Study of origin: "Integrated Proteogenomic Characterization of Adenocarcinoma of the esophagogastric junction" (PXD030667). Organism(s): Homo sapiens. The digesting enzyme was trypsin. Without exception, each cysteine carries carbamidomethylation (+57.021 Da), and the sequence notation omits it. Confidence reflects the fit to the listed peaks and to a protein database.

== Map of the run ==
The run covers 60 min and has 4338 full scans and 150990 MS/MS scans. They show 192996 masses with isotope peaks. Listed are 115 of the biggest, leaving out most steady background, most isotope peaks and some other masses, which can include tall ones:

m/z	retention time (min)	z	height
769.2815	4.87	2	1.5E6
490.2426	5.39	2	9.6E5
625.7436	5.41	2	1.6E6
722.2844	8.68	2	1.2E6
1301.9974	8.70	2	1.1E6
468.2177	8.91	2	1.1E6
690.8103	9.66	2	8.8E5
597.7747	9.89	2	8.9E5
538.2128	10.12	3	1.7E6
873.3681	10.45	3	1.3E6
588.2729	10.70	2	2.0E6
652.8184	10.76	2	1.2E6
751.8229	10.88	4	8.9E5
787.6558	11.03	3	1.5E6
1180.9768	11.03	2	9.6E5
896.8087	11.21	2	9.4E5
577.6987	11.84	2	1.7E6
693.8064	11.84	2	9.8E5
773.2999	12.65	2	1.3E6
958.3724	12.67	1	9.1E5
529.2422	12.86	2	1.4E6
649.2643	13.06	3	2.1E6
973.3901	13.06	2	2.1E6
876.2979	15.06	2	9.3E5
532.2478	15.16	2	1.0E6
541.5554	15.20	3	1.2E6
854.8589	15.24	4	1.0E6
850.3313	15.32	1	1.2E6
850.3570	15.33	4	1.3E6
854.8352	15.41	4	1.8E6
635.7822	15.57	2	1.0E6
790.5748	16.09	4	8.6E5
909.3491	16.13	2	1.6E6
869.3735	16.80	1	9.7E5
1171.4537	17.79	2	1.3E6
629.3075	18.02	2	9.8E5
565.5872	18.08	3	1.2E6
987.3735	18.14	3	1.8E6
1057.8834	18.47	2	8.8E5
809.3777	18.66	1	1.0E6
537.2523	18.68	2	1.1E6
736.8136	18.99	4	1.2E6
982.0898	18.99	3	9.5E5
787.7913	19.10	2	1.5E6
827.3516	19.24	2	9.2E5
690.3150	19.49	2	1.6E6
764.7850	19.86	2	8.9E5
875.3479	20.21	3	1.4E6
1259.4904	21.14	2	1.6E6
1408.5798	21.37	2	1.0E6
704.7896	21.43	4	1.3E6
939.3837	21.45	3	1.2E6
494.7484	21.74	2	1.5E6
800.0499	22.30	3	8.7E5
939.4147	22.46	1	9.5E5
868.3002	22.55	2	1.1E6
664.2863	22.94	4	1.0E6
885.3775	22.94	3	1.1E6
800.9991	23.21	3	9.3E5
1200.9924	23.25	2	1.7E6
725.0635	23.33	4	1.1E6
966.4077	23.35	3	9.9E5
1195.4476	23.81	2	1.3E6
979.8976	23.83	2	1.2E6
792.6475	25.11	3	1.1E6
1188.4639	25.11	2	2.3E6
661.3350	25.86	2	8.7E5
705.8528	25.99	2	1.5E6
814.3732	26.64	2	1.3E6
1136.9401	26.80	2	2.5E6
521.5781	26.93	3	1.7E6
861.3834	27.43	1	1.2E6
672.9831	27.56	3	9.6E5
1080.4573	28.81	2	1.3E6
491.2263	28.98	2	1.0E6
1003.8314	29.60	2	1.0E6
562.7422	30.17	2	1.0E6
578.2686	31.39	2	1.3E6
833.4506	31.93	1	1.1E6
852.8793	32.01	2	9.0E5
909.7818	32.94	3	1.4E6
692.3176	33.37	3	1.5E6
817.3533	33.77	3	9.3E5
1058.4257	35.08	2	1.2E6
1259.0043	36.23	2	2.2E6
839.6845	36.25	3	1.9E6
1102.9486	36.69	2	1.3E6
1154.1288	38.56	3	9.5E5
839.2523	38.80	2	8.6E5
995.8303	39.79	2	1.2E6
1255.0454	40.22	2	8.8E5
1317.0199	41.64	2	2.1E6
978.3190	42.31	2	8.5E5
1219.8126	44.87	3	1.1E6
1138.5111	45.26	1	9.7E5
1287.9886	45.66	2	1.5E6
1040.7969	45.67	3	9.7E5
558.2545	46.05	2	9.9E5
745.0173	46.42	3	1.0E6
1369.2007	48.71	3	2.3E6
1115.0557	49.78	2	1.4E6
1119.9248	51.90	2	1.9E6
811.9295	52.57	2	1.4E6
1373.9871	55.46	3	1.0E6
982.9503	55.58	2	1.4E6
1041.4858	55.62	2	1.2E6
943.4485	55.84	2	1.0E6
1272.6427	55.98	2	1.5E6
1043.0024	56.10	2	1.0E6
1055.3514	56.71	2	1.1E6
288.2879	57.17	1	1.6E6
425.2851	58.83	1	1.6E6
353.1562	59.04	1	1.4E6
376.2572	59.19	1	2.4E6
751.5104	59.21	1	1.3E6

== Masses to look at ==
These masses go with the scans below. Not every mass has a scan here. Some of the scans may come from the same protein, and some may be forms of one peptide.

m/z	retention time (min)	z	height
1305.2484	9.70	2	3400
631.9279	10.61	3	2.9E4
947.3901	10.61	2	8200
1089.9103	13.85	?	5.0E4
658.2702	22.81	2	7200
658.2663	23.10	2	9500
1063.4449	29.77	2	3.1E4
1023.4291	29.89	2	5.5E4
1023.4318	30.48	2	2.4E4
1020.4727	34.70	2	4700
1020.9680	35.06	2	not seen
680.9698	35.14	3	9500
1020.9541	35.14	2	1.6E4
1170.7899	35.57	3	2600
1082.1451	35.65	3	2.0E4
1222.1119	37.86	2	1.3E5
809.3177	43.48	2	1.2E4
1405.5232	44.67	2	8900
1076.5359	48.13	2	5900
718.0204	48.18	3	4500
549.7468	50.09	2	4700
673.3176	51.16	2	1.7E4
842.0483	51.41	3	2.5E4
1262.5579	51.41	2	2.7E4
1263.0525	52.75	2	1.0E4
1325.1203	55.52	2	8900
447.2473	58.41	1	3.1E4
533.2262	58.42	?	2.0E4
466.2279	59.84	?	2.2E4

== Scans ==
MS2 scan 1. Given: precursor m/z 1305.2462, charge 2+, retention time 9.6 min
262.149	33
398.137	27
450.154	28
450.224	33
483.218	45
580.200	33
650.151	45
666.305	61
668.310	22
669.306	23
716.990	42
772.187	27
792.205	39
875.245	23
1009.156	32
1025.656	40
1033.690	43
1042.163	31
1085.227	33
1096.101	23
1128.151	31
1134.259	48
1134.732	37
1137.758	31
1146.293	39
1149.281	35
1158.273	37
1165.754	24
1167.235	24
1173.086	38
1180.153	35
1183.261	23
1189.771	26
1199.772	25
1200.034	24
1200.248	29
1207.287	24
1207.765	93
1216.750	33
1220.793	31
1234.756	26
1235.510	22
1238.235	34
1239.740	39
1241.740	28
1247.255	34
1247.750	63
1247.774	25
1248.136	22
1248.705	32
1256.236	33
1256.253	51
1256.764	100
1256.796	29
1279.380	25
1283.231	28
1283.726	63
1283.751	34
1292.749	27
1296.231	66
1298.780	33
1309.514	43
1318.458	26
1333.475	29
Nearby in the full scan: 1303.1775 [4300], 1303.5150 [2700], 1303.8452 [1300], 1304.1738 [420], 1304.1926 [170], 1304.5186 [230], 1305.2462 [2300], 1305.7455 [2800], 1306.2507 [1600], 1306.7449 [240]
Proposed peptide: CLLSLSQRVVLGLPGIIIRCVSR [possible]
From: Isoform 2 of Sodium channel regulatory subunit beta-1 (SCN1B, Q07699-2), if the peptide is right
Fragment matches:
* 262.15 = y2
* 1216.75 = y22-NH3++
* 1283.75 = y11
* 1296.23 = precursor-H2O++

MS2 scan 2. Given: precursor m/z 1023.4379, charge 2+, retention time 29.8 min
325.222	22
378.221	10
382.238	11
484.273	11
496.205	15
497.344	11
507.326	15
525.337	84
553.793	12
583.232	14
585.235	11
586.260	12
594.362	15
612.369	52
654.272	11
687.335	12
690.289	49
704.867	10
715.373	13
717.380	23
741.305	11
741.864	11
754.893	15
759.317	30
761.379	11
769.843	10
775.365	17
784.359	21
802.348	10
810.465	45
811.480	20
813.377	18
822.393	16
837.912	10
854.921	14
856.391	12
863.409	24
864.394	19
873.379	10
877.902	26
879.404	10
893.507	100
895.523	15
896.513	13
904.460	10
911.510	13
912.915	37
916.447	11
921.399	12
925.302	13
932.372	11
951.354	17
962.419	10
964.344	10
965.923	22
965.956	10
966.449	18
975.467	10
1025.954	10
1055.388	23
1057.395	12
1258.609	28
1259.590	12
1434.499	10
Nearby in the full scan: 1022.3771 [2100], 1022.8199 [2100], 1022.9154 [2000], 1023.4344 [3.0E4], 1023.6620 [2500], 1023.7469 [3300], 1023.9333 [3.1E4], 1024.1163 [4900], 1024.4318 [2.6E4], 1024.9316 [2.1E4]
Proposed peptide: KPVTVSPTT(+79.97)PTS(+79.97)PTEGEAS [likely] / KPVTVSPTT(+79.97)PT(+79.97)SPTEGEAS [unlikely] / KPVTVSPTTPT(+79.97)S(+79.97)PTEGEAS [unlikely]
From: Cytoplasmic dynein 1 light intermediate chain 1 (DYNC1LI1, Q9Y6G9)
Fragment matches under the best match:
* 325.22 = b3
* 484.27 = int PVTVS
* 497.34 = a5
* 507.33 = b5-H2O
* 525.34 = b5
* 594.36 = b6-H2O
* 612.37 = b6
* 690.29 = y7
* 759.32 = y8-H3PO4
* 810.47 = b8
* 893.51 = b9-H3PO4
* 1055.39 = y10
* 1258.61 = b12-H3PO4
* 1434.50 = y13

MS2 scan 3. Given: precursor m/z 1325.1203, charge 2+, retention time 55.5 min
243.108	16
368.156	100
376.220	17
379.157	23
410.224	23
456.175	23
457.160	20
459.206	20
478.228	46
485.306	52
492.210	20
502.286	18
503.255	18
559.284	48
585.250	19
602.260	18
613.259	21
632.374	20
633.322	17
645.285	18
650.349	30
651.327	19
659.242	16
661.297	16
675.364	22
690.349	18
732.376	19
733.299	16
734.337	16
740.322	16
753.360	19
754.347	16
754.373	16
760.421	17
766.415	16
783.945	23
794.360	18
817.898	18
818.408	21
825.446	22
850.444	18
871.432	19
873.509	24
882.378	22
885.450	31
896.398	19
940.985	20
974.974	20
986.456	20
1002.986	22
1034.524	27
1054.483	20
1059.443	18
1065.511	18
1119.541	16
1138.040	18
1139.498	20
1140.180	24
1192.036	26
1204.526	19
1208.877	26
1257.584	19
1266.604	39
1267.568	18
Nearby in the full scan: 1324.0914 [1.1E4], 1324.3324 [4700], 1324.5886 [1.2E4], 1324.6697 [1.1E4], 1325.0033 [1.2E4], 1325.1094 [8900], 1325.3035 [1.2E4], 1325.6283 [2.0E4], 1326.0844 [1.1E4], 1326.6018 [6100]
Proposed peptide: NTPSPDVTLGTNPGT(+79.97)EDIQFPIQK [unlikely] / NTPS(+79.97)PDVTLGTNPGTEDIQFPIQK [unlikely] / NTPSPDVTLGT(+79.97)NPGTEDIQFPIQK [unlikely] / NT(+79.97)PSPDVTLGTNPGTEDIQFPIQK [unlikely]
From: SURP and G-patch domain-containing protein 2 (SUGP2, Q8IX01), if the peptide is right
Fragment matches under the best match:
* 485.31 = y4
* 632.37 = y5
* 760.42 = y6
* 794.36 = b8-H2O
* 873.51 = y7
* 1065.51 = b11-H2O

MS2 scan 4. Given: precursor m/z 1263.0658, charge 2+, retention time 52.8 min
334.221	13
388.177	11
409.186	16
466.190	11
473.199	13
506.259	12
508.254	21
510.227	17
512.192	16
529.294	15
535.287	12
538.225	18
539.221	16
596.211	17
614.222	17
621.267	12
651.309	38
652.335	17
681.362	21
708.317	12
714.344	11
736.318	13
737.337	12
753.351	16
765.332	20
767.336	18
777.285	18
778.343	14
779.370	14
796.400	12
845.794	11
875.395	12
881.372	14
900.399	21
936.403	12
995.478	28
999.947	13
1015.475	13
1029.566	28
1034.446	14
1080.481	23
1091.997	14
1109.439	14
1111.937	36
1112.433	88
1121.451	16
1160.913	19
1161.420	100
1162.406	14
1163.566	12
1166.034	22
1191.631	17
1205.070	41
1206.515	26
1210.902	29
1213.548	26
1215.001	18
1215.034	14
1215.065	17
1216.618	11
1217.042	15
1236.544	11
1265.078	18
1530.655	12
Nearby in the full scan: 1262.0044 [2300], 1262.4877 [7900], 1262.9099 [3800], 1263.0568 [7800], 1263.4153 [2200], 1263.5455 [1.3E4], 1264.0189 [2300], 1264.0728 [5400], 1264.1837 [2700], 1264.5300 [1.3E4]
Proposed peptide: LDDGHLNN(+0.98)S(+79.97)LSSPVQADVYFPR [unlikely] / LDDGHLN(+0.98)NS(+79.97)LSSPVQADVYFPR [unlikely] / LDDGHLNNSLSS(+79.97)PVQADVYFPR with an M+1 precursor [unlikely]
From: Galectin-related protein (LGALSL, Q3ZCW2), if the peptide is right
Fragment matches under the best match:
* 510.23 = a5
* 538.23 = b5
* 651.31 = b6
* 681.36 = y5
* 779.37 = y6-NH3
* 796.40 = y6
* 995.48 = y8
* 1191.63 = y10
* 1206.52 = y21++
* 1236.54 = b12-H3PO4
* 1530.66 = b14

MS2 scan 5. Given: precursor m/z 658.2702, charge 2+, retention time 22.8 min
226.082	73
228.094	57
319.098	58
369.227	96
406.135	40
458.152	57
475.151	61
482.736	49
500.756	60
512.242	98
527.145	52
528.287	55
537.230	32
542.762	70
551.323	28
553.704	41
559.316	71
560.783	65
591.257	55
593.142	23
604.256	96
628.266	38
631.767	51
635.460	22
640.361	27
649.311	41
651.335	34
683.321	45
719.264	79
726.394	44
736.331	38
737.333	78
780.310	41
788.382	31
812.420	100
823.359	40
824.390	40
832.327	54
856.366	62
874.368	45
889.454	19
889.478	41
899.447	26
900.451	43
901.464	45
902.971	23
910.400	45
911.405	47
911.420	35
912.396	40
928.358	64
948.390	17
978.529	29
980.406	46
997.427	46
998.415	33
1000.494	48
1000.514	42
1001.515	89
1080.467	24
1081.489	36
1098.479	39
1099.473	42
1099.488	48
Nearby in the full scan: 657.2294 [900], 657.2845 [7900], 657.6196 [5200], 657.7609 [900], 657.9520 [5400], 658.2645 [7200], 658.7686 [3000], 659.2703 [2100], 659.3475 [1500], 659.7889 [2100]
Proposed peptide: GCTSSSSLS(+79.97)PPR [confident]
From: RNA-binding region-containing protein 3 (RNPC3, Q96LT9)
Fragment matches:
* 369.23 = y3
* 406.14 = b4
* 475.15 = b5-H2O
* 500.76 = y10-H3PO4++
* 551.32 = y5-H3PO4
* 649.31 = y5
* 736.33 = y6
* 780.31 = b8
* 812.42 = y8-H3PO4
* 823.36 = y7
* 899.45 = y9-H3PO4
* 910.40 = y8
* 911.41 = y8 isotope
* 980.41 = y9-NH3
* 997.43 = y9
* 1000.51 = y10-H3PO4
* 1080.47 = y10-H2O
* 1098.48 = y10
* 1099.47 = y10 isotope
* 1099.49 = y10 isotope

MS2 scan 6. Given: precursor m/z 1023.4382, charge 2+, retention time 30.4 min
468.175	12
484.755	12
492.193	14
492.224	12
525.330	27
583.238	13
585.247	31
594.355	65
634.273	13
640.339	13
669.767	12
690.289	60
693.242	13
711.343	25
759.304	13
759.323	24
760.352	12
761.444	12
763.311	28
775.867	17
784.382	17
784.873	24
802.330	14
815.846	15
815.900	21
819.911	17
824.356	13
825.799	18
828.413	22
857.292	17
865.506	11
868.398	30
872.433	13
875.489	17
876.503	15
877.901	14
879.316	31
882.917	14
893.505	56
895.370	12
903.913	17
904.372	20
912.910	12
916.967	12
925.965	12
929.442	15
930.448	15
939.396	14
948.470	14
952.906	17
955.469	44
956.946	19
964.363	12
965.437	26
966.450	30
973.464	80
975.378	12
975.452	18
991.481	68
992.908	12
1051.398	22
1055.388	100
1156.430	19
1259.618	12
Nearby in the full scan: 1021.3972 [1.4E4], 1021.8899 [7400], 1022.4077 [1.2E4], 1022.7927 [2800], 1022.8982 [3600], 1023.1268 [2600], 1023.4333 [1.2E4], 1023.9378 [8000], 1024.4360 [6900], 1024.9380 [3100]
Proposed peptide: KPVTVS(+79.97)PTTPTS(+79.97)PTEGEAS [likely]
From: Cytoplasmic dynein 1 light intermediate chain 1 (DYNC1LI1, Q9Y6G9), if the peptide is right
Fragment matches:
* 492.19 = y5
* 525.33 = b5
* 585.25 = int PTEGEA
* 594.36 = b6-H3PO4
* 690.29 = y7
* 693.24 = int PTS(+79.97)PTE
* 759.32 = y8-H3PO4
* 857.29 = y8
* 872.43 = b8-H2O
* 893.51 = b9-H3PO4
* 973.46 = b9-H2O
* 991.48 = b9
* 1055.39 = y10
* 1156.43 = y11

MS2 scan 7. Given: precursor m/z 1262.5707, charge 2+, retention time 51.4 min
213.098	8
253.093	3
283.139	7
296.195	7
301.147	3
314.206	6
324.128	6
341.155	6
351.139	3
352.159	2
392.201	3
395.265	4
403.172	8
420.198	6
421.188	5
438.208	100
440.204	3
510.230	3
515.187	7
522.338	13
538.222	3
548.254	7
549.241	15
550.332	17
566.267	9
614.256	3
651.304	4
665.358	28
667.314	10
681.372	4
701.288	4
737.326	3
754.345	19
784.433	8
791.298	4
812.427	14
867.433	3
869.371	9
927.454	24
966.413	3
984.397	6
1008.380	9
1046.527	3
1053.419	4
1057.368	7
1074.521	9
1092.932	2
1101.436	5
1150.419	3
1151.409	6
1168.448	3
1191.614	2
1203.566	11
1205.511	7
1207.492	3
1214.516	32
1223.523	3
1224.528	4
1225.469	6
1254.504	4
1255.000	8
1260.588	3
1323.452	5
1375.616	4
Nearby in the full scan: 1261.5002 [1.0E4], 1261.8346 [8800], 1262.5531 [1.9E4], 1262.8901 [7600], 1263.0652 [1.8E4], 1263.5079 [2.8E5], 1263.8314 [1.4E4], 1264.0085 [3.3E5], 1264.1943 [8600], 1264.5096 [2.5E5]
Proposed peptide: LDDGHLNNSLSS(+79.97)PVQADVYFPR [possible] / LDDGHLNNSLS(+79.97)SPVQADVYFPR [unlikely]
From: Galectin-related protein (LGALSL, Q3ZCW2)
Fragment matches under the best match:
* 510.23 = a5
* 538.22 = b5
* 651.30 = b6
* 681.37 = y5
* 867.43 = y7
* 966.41 = b9
* 1191.61 = y10

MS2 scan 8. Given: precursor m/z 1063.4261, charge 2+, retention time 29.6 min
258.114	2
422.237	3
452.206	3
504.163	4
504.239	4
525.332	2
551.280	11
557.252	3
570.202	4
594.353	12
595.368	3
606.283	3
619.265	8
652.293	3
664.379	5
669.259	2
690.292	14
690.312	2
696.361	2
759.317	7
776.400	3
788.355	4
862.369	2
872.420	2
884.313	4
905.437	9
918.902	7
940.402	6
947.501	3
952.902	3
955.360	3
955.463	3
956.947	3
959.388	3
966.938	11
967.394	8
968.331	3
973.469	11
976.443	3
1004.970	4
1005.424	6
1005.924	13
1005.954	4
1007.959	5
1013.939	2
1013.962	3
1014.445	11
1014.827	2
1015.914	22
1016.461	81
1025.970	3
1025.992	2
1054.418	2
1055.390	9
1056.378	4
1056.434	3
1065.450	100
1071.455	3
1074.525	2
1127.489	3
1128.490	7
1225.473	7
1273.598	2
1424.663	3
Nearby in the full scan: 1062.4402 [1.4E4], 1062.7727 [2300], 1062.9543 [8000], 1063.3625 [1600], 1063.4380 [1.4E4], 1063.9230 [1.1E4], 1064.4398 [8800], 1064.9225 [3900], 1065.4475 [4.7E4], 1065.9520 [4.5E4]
Proposed peptide: KPVTVS(+79.97)PTT(+79.97)PTS(+79.97)PTEGEAS [possible] / KPVTVS(+79.97)PT(+79.97)TPTS(+79.97)PTEGEAS [unlikely]
From: Cytoplasmic dynein 1 light intermediate chain 1 (DYNC1LI1, Q9Y6G9), if the peptide is right
Fragment matches under the best match:
* 525.33 = b5
* 594.35 = b6-H3PO4
* 690.29 = y7
* 759.32 = y8-H3PO4
* 872.42 = b8-H2O
* 973.47 = b9-H3PO4
* 1014.45 = precursor-H3PO4++
* 1054.42 = precursor-H2O++
* 1055.39 = y10
* 1071.46 = b9

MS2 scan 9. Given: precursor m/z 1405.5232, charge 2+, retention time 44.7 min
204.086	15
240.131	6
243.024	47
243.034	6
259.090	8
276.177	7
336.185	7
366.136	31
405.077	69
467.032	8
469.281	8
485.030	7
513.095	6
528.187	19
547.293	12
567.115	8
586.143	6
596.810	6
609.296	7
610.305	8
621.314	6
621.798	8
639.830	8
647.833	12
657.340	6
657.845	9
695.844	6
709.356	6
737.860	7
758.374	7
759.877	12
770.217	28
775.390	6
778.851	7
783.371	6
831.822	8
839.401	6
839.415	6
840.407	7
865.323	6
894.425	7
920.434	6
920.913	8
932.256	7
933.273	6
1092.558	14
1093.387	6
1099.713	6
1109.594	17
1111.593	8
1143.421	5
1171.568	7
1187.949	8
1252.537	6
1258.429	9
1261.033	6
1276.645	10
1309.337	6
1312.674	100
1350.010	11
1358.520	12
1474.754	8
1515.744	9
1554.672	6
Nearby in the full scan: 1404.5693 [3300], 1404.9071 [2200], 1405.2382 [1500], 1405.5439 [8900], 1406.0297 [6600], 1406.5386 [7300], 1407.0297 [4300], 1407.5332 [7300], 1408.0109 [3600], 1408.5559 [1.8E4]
Proposed peptide: none found

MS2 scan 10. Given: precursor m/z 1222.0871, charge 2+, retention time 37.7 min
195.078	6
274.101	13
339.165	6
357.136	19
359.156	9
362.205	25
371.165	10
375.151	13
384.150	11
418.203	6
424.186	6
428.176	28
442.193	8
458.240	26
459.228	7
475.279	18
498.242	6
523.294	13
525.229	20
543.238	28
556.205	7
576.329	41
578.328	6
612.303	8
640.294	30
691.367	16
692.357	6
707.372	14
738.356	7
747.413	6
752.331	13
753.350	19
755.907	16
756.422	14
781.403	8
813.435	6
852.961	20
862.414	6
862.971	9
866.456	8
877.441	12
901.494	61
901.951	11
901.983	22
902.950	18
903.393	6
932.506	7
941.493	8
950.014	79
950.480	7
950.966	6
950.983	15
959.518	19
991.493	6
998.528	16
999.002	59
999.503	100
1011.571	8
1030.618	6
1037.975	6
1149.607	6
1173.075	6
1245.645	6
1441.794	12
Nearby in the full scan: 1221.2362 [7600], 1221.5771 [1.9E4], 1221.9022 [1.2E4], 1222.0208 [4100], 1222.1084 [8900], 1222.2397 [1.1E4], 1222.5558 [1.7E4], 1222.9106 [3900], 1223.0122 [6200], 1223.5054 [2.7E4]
Proposed peptide: unknown

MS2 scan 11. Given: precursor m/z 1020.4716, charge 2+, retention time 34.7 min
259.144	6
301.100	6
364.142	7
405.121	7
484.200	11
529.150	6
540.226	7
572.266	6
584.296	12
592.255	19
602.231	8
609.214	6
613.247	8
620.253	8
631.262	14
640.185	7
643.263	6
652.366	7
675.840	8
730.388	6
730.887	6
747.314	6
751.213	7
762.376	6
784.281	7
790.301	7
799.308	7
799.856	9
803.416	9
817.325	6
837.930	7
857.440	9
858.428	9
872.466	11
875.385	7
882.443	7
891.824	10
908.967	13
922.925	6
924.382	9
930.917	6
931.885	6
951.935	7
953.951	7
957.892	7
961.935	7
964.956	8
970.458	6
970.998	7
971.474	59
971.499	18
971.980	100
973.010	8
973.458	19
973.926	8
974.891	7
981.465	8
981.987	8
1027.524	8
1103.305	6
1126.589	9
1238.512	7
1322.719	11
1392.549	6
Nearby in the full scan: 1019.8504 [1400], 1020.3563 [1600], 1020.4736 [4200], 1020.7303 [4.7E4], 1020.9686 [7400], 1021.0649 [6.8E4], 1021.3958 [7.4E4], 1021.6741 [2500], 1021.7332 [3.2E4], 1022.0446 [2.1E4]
Proposed peptide: GSPDGS(+79.97)HPVVVAPYNGGPPR [possible] / GS(+79.97)PDGSHPVVVAPYNGGPPR [unlikely]
From: Krueppel-like factor 4 (KLF4, O43474)
Fragment matches under the best match:
* 592.26 = b12++
* 730.39 = y14++
* 730.89 = y14++ isotope
* 971.47 = precursor-H3PO4++
* 971.98 = precursor-H3PO4++ isotope
* 1027.52 = y10
* 1126.59 = y11
* 1322.72 = y13

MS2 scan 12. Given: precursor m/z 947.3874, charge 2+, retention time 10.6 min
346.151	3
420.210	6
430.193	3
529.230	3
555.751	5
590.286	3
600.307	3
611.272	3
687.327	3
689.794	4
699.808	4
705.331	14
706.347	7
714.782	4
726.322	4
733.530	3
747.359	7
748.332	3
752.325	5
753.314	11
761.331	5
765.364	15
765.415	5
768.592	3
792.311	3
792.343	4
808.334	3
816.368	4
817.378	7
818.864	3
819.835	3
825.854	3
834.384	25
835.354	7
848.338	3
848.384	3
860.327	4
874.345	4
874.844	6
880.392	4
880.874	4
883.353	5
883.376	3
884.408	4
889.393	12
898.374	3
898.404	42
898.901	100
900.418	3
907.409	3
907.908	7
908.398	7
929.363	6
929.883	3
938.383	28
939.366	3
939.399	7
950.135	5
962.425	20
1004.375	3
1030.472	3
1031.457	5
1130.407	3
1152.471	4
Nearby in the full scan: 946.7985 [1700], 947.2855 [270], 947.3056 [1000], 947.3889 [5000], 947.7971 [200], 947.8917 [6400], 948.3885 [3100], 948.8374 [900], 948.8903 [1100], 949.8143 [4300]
Proposed peptide: EQDRVHS(+79.97)PCPTSGSEK [probable]
From: RNA-binding region-containing protein 3 (RNPC3, Q96LT9)
Fragment matches:
* 420.21 = y4
* 430.19 = int PTSGS
* 529.23 = b4
* 590.29 = y6-H2O
* 611.27 = b5-NH3
* 687.33 = y7-H2O
* 747.36 = b6-H2O
* 748.33 = b6-NH3
* 752.33 = y13-H2O++
* 761.33 = y13++
* 765.36 = b6
* 834.38 = b7-H3PO4
* 848.34 = y8-NH3
* 874.35 = b15++
* 874.84 = b15++ isotope
* 898.40 = precursor-H3PO4++
* 938.38 = precursor-H2O++
* 962.43 = y9
* 1031.46 = y10-H3PO4

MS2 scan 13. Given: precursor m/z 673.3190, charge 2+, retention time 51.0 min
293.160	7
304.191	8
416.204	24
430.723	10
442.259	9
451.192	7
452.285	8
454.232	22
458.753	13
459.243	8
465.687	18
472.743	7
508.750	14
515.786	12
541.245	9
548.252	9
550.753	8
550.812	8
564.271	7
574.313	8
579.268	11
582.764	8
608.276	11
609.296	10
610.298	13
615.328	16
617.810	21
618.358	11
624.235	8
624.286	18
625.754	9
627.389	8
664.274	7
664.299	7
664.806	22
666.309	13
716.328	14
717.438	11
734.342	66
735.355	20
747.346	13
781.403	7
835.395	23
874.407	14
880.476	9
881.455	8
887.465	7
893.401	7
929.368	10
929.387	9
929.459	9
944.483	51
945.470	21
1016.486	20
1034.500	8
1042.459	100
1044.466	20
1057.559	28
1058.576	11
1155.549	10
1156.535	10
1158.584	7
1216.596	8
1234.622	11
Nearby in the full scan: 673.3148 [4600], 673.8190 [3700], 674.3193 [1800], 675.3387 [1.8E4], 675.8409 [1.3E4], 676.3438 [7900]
Proposed peptide: LGGPEGPGS(+79.97)PLLAT [probable]
From: INO80 complex subunit B (INO80B, Q9C086)
Fragment matches:
* 304.19 = y3
* 454.23 = b5
* 664.81 = precursor-NH3++
* 734.34 = b9-H3PO4
* 835.40 = y8
* 874.41 = y9-H2O
* 929.37 = b10
* 944.48 = b11-H3PO4
* 1042.46 = b11
* 1057.56 = b12-H3PO4
* 1155.55 = b12

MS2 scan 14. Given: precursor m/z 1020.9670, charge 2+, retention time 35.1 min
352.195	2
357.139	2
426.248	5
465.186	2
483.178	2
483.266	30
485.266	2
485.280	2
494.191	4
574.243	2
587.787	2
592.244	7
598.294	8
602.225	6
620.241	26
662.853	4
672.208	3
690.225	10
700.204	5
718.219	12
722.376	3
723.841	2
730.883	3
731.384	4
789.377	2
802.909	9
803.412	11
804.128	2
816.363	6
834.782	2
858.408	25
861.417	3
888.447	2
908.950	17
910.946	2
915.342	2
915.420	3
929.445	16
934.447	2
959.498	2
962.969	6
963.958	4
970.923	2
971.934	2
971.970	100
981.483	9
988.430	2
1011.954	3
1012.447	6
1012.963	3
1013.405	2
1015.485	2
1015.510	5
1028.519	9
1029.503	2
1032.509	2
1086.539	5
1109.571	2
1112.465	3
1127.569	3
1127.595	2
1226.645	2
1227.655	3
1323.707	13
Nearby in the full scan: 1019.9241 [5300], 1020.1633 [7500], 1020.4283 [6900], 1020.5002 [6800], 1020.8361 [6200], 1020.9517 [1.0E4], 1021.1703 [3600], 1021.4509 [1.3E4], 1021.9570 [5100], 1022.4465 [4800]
Proposed peptide: GSPDGS(+79.97)HPVVVAPYN(+0.98)GGPPR [probable]
From: Krueppel-like factor 4 (KLF4, O43474)
Fragment matches:
* 352.20 = y3-NH3
* 357.14 = b4
* 426.25 = y4
* 483.18 = b6-H3PO4
* 483.27 = y5
* 598.29 = y6
* 620.24 = b7-H3PO4
* 690.23 = a7
* 700.20 = b7-H2O
* 718.22 = b7
* 722.38 = y14-NH3++
* 730.88 = y14++
* 731.38 = y14++ isotope
* 816.36 = b9-H3PO4
* 858.41 = y8
* 915.42 = b10-H3PO4
* 929.45 = y9
* 971.97 = precursor-H3PO4++
* 1011.95 = precursor-H2O++
* 1012.45 = precursor-NH3++
* 1013.41 = b10
* 1028.52 = y10
* 1112.47 = b11
* 1127.60 = y11
* 1226.65 = y12
* 1323.71 = y13

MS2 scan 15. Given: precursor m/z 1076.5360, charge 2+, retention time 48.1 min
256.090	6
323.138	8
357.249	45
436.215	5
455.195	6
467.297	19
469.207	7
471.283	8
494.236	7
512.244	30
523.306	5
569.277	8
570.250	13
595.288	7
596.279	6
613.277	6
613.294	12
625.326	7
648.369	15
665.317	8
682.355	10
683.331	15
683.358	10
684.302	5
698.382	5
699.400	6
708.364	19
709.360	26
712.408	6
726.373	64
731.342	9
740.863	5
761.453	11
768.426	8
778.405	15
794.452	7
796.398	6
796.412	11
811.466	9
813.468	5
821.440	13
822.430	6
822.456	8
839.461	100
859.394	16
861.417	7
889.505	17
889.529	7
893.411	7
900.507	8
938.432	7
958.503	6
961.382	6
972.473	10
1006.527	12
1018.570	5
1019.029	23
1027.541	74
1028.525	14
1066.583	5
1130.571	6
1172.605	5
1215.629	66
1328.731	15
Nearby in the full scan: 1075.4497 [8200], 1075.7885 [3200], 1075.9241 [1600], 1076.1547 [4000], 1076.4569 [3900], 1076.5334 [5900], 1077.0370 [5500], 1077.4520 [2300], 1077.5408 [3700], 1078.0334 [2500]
Proposed peptide: ASDKQT(+79.97)LLPNDQLYQPLK [possible] / AS(+79.97)DKQTLLPNDQLYQPLK [unlikely]
From: T-cell surface glycoprotein CD3 gamma chain (CD3G, P09693)
Fragment matches under the best match:
* 256.09 = b3-H2O
* 357.25 = y3
* 467.30 = y4-H2O
* 512.24 = b5-H2O
* 613.29 = b6-H3PO4
* 648.37 = y5
* 712.41 = y12-H2O++
* 726.37 = b7-H3PO4
* 761.45 = y6
* 839.46 = b8-H3PO4
* 889.51 = y7
* 938.43 = b16-NH3++
* 1027.54 = precursor-H3PO4++
* 1215.63 = y10
* 1328.73 = y11

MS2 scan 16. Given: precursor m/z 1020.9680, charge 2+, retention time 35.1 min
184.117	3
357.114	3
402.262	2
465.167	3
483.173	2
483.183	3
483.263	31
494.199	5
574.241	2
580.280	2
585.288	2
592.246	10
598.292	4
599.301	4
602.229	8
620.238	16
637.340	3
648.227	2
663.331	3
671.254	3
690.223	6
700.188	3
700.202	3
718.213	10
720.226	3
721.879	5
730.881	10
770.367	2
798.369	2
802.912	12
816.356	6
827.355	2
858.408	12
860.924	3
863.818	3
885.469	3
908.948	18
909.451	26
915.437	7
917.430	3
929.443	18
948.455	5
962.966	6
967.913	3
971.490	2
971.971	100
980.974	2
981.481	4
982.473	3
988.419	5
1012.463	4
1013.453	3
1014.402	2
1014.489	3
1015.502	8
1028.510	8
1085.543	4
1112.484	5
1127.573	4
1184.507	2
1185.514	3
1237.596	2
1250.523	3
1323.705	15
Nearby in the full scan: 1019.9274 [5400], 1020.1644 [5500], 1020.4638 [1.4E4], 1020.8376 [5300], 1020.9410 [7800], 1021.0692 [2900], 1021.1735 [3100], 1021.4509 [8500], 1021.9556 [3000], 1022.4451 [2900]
The same precursor as scan 14 and at about the same time. A modification may sit on another residue here, which would move the fragments between the two sites. Recurring here: scan 14's y5, y6, y8, y9, y10, y11, y13 and y14++.
Proposed peptide: GS(+79.97)PDGSHPVVVAPYN(+0.98)GGPPR [probable]
From: Krueppel-like factor 4 (KLF4, O43474)
Fragment matches:
* 483.18 = b6-H3PO4
* 483.26 = y5
* 494.20 = int PDGSH
* 598.29 = y6
* 620.24 = b7-H3PO4
* 690.22 = a7
* 700.20 = b7-H2O
* 718.21 = b7
* 730.88 = y14++
* 802.91 = y16++
* 816.36 = b9-H3PO4
* 858.41 = y8
* 908.95 = y18++
* 909.45 = y18++ isotope
* 915.44 = b10-H3PO4
* 929.44 = y9
* 971.97 = precursor-H3PO4++
* 1012.46 = precursor-NH3++
* 1014.49 = b11-H3PO4
* 1028.51 = y10
* 1085.54 = b12-H3PO4
* 1112.48 = b11
* 1127.57 = y11
* 1323.71 = y13

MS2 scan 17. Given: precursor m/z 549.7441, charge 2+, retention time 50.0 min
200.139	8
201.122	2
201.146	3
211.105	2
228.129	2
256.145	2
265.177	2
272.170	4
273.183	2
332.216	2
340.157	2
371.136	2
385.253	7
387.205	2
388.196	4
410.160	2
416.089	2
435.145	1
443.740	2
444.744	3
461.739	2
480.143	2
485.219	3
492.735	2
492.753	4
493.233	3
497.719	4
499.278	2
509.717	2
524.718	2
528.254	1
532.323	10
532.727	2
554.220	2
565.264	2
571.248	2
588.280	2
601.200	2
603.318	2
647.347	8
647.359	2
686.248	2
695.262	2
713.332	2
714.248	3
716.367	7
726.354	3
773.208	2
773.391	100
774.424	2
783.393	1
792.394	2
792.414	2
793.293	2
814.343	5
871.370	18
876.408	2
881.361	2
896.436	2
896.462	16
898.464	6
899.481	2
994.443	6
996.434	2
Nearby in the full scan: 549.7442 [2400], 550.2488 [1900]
Proposed peptide: NIGS(+79.97)DFIPR [confident]
From: Mitogen-activated protein kinase kinase kinase 8 (MAP3K8, P41279)
Fragment matches:
* 200.14 = a2
* 211.11 = b2-NH3
* 272.17 = y2
* 385.25 = y3
* 387.21 = y7-H3PO4++
* 443.74 = y8-H3PO4++
* 492.74 = y8++
* 532.32 = y4
* 647.35 = y5
* 686.25 = a6
* 714.25 = b6
* 716.37 = y6-H3PO4
* 773.39 = y7-H3PO4
* 814.34 = y6
* 871.37 = y7

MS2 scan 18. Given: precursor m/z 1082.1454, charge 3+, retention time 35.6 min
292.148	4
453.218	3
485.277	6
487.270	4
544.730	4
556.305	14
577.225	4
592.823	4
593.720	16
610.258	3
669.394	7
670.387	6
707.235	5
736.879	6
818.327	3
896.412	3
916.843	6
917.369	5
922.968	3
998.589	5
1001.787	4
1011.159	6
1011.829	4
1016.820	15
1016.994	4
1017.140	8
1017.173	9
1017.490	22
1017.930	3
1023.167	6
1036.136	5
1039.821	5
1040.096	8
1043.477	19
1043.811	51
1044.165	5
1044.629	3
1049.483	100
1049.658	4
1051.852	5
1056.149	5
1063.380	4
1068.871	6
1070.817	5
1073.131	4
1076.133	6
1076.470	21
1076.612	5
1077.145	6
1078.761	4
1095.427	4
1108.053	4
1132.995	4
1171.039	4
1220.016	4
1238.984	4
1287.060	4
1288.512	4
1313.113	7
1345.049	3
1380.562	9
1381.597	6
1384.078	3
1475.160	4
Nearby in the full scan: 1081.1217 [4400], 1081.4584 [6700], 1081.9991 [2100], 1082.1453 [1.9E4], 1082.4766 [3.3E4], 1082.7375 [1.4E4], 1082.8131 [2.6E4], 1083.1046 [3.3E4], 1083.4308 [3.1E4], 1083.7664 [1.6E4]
Proposed peptide: KAEGVALTNATGAVESTSQAGDRGS(+79.97)VSSY(+79.97)DR [unlikely] / KAEGVALTNATGAVESTSQAGDRGS(+79.97)VSS(+79.97)YDR [unlikely] / KAEGVALTNATGAVESTSQAGDRGS(+79.97)VS(+79.97)SYDR [unlikely] / KAEGVALTNATGAVESTSQAGDRGSVS(+79.97)S(+79.97)YDR [unlikely]
From: Protein kinase C and casein kinase substrate in neurons protein 1 (PACSIN1, Q9BY11), if the peptide is right
Fragment matches under the best match:
* 485.28 = b5
* 544.73 = y9-H3PO4++
* 556.31 = b6
* 592.82 = b13++
* 593.72 = y9++
* 669.39 = b7
* 707.24 = y5
* 916.84 = y16++
* 1049.48 = precursor-H3PO4+++
* 1076.13 = precursor-H2O+++
* 1076.47 = precursor-NH3+++
* 1108.05 = b23++
* 1288.51 = y24++
* 1313.11 = b27++
* 1345.05 = y25++
* 1380.56 = y26++

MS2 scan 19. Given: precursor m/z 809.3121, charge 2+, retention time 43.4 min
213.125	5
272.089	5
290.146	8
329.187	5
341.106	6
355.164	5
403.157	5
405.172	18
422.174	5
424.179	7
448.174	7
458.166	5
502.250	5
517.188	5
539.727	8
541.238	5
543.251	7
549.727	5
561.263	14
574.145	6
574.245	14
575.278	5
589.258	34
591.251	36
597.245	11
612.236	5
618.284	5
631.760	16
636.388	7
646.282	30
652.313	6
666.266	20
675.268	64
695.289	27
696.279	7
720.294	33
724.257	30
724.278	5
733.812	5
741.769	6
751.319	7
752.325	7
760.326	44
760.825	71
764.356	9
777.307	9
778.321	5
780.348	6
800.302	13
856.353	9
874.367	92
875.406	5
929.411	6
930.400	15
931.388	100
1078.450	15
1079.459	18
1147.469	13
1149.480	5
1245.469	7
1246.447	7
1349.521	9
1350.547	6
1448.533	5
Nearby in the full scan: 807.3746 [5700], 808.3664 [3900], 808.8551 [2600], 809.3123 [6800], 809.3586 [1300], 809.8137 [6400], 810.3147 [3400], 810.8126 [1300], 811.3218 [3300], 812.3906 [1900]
Proposed peptide: AVSDS(+79.97)FGPGEWDDR [confident]
From: Protein lifeguard 3 (TMBIM1, Q969X1)
Fragment matches:
* 290.15 = y2
* 355.16 = b4-H2O
* 405.17 = y3
* 539.73 = y9++
* 574.25 = y10-H3PO4++
* 589.26 = b6-H3PO4
* 591.25 = y4
* 631.76 = y11-H3PO4++
* 646.28 = b7-H3PO4
* 675.27 = y12-H3PO4++
* 720.29 = y5
* 724.26 = y12++
* 760.33 = precursor-H3PO4++
* 760.83 = precursor-H3PO4++ isotope
* 777.31 = y6
* 800.30 = precursor-H2O++
* 856.35 = y7-H2O
* 874.37 = y7
* 929.41 = b10-H3PO4
* 931.39 = y8
* 1078.45 = y9
* 1079.46 = y9 isotope
* 1147.47 = y10-H3PO4
* 1245.47 = y10
* 1349.52 = y12-H3PO4

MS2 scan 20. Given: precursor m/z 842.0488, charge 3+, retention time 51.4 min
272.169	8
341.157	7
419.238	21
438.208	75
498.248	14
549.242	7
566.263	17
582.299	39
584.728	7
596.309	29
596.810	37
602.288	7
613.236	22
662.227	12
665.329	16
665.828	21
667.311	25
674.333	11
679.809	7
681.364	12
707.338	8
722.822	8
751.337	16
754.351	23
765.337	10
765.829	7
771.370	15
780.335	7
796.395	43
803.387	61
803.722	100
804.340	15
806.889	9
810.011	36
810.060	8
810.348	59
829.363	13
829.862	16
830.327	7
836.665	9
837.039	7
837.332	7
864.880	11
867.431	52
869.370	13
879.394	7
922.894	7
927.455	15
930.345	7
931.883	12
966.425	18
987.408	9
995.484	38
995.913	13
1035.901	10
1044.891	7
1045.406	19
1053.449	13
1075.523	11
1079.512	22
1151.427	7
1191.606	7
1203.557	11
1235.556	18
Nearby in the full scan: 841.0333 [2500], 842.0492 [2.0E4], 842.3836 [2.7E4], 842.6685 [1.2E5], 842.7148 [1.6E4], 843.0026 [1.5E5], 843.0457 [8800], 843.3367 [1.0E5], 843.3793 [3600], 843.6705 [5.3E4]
Proposed peptide: LDDGHLNNSLSS(+79.97)PVQADVYFPR [probable] / LDDGHLNNSLS(+79.97)SPVQADVYFPR [unlikely]
From: Galectin-related protein (LGALSL, Q3ZCW2)
Fragment matches under the best match:
* 272.17 = y2
* 419.24 = y3
* 498.25 = y8++
* 582.30 = y4
* 596.31 = y10++
* 596.81 = y10++ isotope
* 674.33 = y12-H3PO4++
* 679.81 = y11++
* 681.36 = y5
* 765.34 = b7
* 796.40 = y6
* 829.36 = b15++
* 829.86 = b15++ isotope
* 864.88 = b16++
* 867.43 = y7
* 879.39 = b8
* 966.43 = b9
* 995.48 = y8
* 1053.45 = b19++
* 1079.51 = b10
* 1191.61 = y10
* 1235.56 = b12-H3PO4

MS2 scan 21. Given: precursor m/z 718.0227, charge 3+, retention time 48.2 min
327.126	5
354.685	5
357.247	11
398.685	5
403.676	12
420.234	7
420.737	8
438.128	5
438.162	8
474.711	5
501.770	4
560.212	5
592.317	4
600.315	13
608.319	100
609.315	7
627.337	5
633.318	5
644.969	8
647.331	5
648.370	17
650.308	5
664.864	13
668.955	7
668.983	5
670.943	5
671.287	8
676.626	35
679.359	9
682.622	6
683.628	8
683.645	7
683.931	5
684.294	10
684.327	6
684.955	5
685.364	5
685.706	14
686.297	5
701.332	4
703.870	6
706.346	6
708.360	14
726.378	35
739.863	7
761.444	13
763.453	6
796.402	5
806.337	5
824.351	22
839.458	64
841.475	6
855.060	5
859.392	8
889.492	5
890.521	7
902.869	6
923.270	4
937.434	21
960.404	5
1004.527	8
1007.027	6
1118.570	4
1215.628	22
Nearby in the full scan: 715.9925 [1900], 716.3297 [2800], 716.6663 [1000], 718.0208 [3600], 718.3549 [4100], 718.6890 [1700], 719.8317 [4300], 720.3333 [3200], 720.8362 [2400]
Proposed peptide: AS(+79.97)DKQTLLPNDQLYQPLK [likely] / ASDKQT(+79.97)LLPNDQLYQPLK [unlikely]
From: T-cell surface glycoprotein CD3 gamma chain (CD3G, P09693)
Fragment matches under the best match:
* 327.13 = int PND
* 357.25 = y3
* 403.68 = b7-H2O++
* 420.23 = b8-H3PO4++
* 608.32 = y10++
* 647.33 = b12-H3PO4++
* 648.37 = y5
* 664.86 = y11++
* 685.36 = precursor-H3PO4+++
* 703.87 = b13-H3PO4++
* 726.38 = b7-H3PO4
* 761.44 = y6
* 806.34 = b7-H2O
* 824.35 = b7
* 839.46 = b8-H3PO4
* 889.49 = y7
* 937.43 = b8
* 1004.53 = y8
* 1118.57 = y9
* 1215.63 = y10

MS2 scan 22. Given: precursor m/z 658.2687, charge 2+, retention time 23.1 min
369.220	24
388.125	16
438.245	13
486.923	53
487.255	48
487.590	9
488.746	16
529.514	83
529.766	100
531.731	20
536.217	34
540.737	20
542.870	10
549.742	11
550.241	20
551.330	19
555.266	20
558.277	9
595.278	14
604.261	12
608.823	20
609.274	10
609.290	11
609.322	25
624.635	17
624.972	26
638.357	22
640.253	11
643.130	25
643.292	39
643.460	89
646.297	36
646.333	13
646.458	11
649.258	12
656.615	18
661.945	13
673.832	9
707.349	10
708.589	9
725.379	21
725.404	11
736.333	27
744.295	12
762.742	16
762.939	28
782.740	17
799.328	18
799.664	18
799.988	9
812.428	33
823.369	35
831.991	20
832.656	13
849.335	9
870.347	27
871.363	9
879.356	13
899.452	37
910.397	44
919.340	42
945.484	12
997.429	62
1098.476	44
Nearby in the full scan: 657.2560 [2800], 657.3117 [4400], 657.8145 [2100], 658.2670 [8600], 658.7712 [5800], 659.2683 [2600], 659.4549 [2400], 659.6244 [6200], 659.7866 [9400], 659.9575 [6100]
The same precursor as scan 5 and at about the same time. The peaks in common include that scan's y3, y6, y7, y8, y9 and y10.
Proposed peptide: GCTSSSSLS(+79.97)PPR [confident]
From: RNA-binding region-containing protein 3 (RNPC3, Q96LT9)
Fragment matches:
* 369.22 = y3
* 388.13 = b4-H2O
* 438.25 = y4-H3PO4
* 536.22 = y4
* 540.74 = y10-H2O++
* 549.74 = y10++
* 551.33 = y5-H3PO4
* 609.27 = precursor-H3PO4++
* 638.36 = y6-H3PO4
* 649.26 = precursor-H2O++
* 736.33 = y6
* 812.43 = y8-H3PO4
* 823.37 = y7
* 849.34 = b9-H3PO4
* 899.45 = y9-H3PO4
* 910.40 = y8
* 997.43 = y9
* 1098.48 = y10

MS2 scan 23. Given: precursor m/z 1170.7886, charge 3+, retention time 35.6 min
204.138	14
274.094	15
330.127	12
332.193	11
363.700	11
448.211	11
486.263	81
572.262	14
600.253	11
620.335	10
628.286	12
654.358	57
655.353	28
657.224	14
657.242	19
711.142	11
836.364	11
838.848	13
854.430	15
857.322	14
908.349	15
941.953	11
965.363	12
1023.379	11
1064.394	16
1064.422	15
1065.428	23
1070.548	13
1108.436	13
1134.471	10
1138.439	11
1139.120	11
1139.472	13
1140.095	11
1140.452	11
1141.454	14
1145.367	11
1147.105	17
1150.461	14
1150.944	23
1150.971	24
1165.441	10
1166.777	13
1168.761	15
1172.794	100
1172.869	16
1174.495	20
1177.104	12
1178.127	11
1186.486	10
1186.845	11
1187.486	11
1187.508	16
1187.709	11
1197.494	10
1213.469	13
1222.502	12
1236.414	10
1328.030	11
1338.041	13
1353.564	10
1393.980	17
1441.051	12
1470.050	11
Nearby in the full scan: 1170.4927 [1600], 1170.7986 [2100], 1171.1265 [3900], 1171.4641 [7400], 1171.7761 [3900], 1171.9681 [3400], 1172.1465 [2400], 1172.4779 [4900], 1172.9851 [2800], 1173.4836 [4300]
Proposed peptide: EAELES(+79.97)PEVM(+15.99)PEEEDEDDEDGGEEAPAPGGAGK [probable]
From: SURP and G-patch domain-containing protein 2 (SUGP2, Q8IX01)
Fragment matches:
* 204.14 = y2
* 330.13 = b3
* 332.19 = y4
* 486.26 = y6
* 572.26 = b5
* 654.36 = y8
* 854.43 = y10
* 908.35 = y19++
* 965.36 = b8
* 1064.42 = b9
* 1141.45 = y23-H2O++
* 1150.46 = y23++
* 1150.97 = y23++ isotope
* 1338.04 = y26++
* 1470.05 = y28++

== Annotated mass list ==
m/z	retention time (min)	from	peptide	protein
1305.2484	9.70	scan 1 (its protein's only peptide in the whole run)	CLLSLSQRVVLGLPGIIIRCVSR (uncertain)	SCN1B, if the peptide is right (rests on one peptide)
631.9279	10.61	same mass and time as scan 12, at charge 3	EQDRVHS(+79.97)PCPTSGSEK	RNPC3
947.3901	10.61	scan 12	EQDRVHS(+79.97)PCPTSGSEK	RNPC3
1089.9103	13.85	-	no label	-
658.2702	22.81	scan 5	GCTSSSSLS(+79.97)PPR	RNPC3
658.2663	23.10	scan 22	GCTSSSSLS(+79.97)PPR	RNPC3
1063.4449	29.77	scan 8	KPVTVS(+79.97)PTT(+79.97)PTS(+79.97)PTEGEAS (only a guess)	DYNC1LI1, if the peptide is right
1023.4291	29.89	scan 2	KPVTVSPTT(+79.97)PTS(+79.97)PTEGEAS (site uncertain)	DYNC1LI1
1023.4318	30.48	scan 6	KPVTVS(+79.97)PTTPTS(+79.97)PTEGEAS (uncertain)	DYNC1LI1, if the peptide is right
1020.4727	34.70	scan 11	GSPDGS(+79.97)HPVVVAPYNGGPPR (site uncertain)	KLF4
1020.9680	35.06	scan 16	GS(+79.97)PDGSHPVVVAPYN(+0.98)GGPPR	KLF4
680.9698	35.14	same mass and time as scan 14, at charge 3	GSPDGS(+79.97)HPVVVAPYN(+0.98)GGPPR	KLF4
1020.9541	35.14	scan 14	GSPDGS(+79.97)HPVVVAPYN(+0.98)GGPPR	KLF4
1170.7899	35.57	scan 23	EAELES(+79.97)PEVM(+15.99)PEEEDEDDEDGGEEAPAPGGAGK	SUGP2
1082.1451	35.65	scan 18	KAEGVALTNATGAVESTSQAGDRGS(+79.97)VSSY(+79.97)DR (only a guess)	PACSIN1, if the peptide is right
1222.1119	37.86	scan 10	no label	-
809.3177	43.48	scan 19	AVSDS(+79.97)FGPGEWDDR	TMBIM1
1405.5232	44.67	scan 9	no label	-
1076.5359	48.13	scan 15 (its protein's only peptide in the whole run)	ASDKQT(+79.97)LLPNDQLYQPLK (site uncertain)	CD3G (rests on one peptide)
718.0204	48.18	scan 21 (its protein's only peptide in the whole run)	AS(+79.97)DKQTLLPNDQLYQPLK (site uncertain)	CD3G (rests on one peptide)
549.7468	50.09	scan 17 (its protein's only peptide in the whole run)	NIGS(+79.97)DFIPR	MAP3K8 (rests on one peptide)
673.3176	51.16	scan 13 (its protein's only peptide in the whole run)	LGGPEGPGS(+79.97)PLLAT	INO80B (rests on one peptide)
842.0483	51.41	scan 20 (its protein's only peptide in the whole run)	LDDGHLNNSLSS(+79.97)PVQADVYFPR (site uncertain)	LGALSL (rests on one peptide)
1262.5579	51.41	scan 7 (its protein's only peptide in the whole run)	LDDGHLNNSLSS(+79.97)PVQADVYFPR (site uncertain)	LGALSL (rests on one peptide)
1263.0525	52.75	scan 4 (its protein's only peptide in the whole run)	LDDGHLNN(+0.98)S(+79.97)LSSPVQADVYFPR (only a guess)	LGALSL, if the peptide is right (rests on one peptide)
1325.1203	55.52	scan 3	NTPSPDVTLGTNPGT(+79.97)EDIQFPIQK (only a guess)	SUGP2, if the peptide is right
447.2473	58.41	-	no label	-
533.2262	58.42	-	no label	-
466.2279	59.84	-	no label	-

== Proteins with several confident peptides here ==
- Scans 5, 12 and 22: 2 peptides of RNA-binding region-containing protein 3 (RNPC3, Q96LT9). These scans cover residues 13-24 and 102-117 of its 517 residues.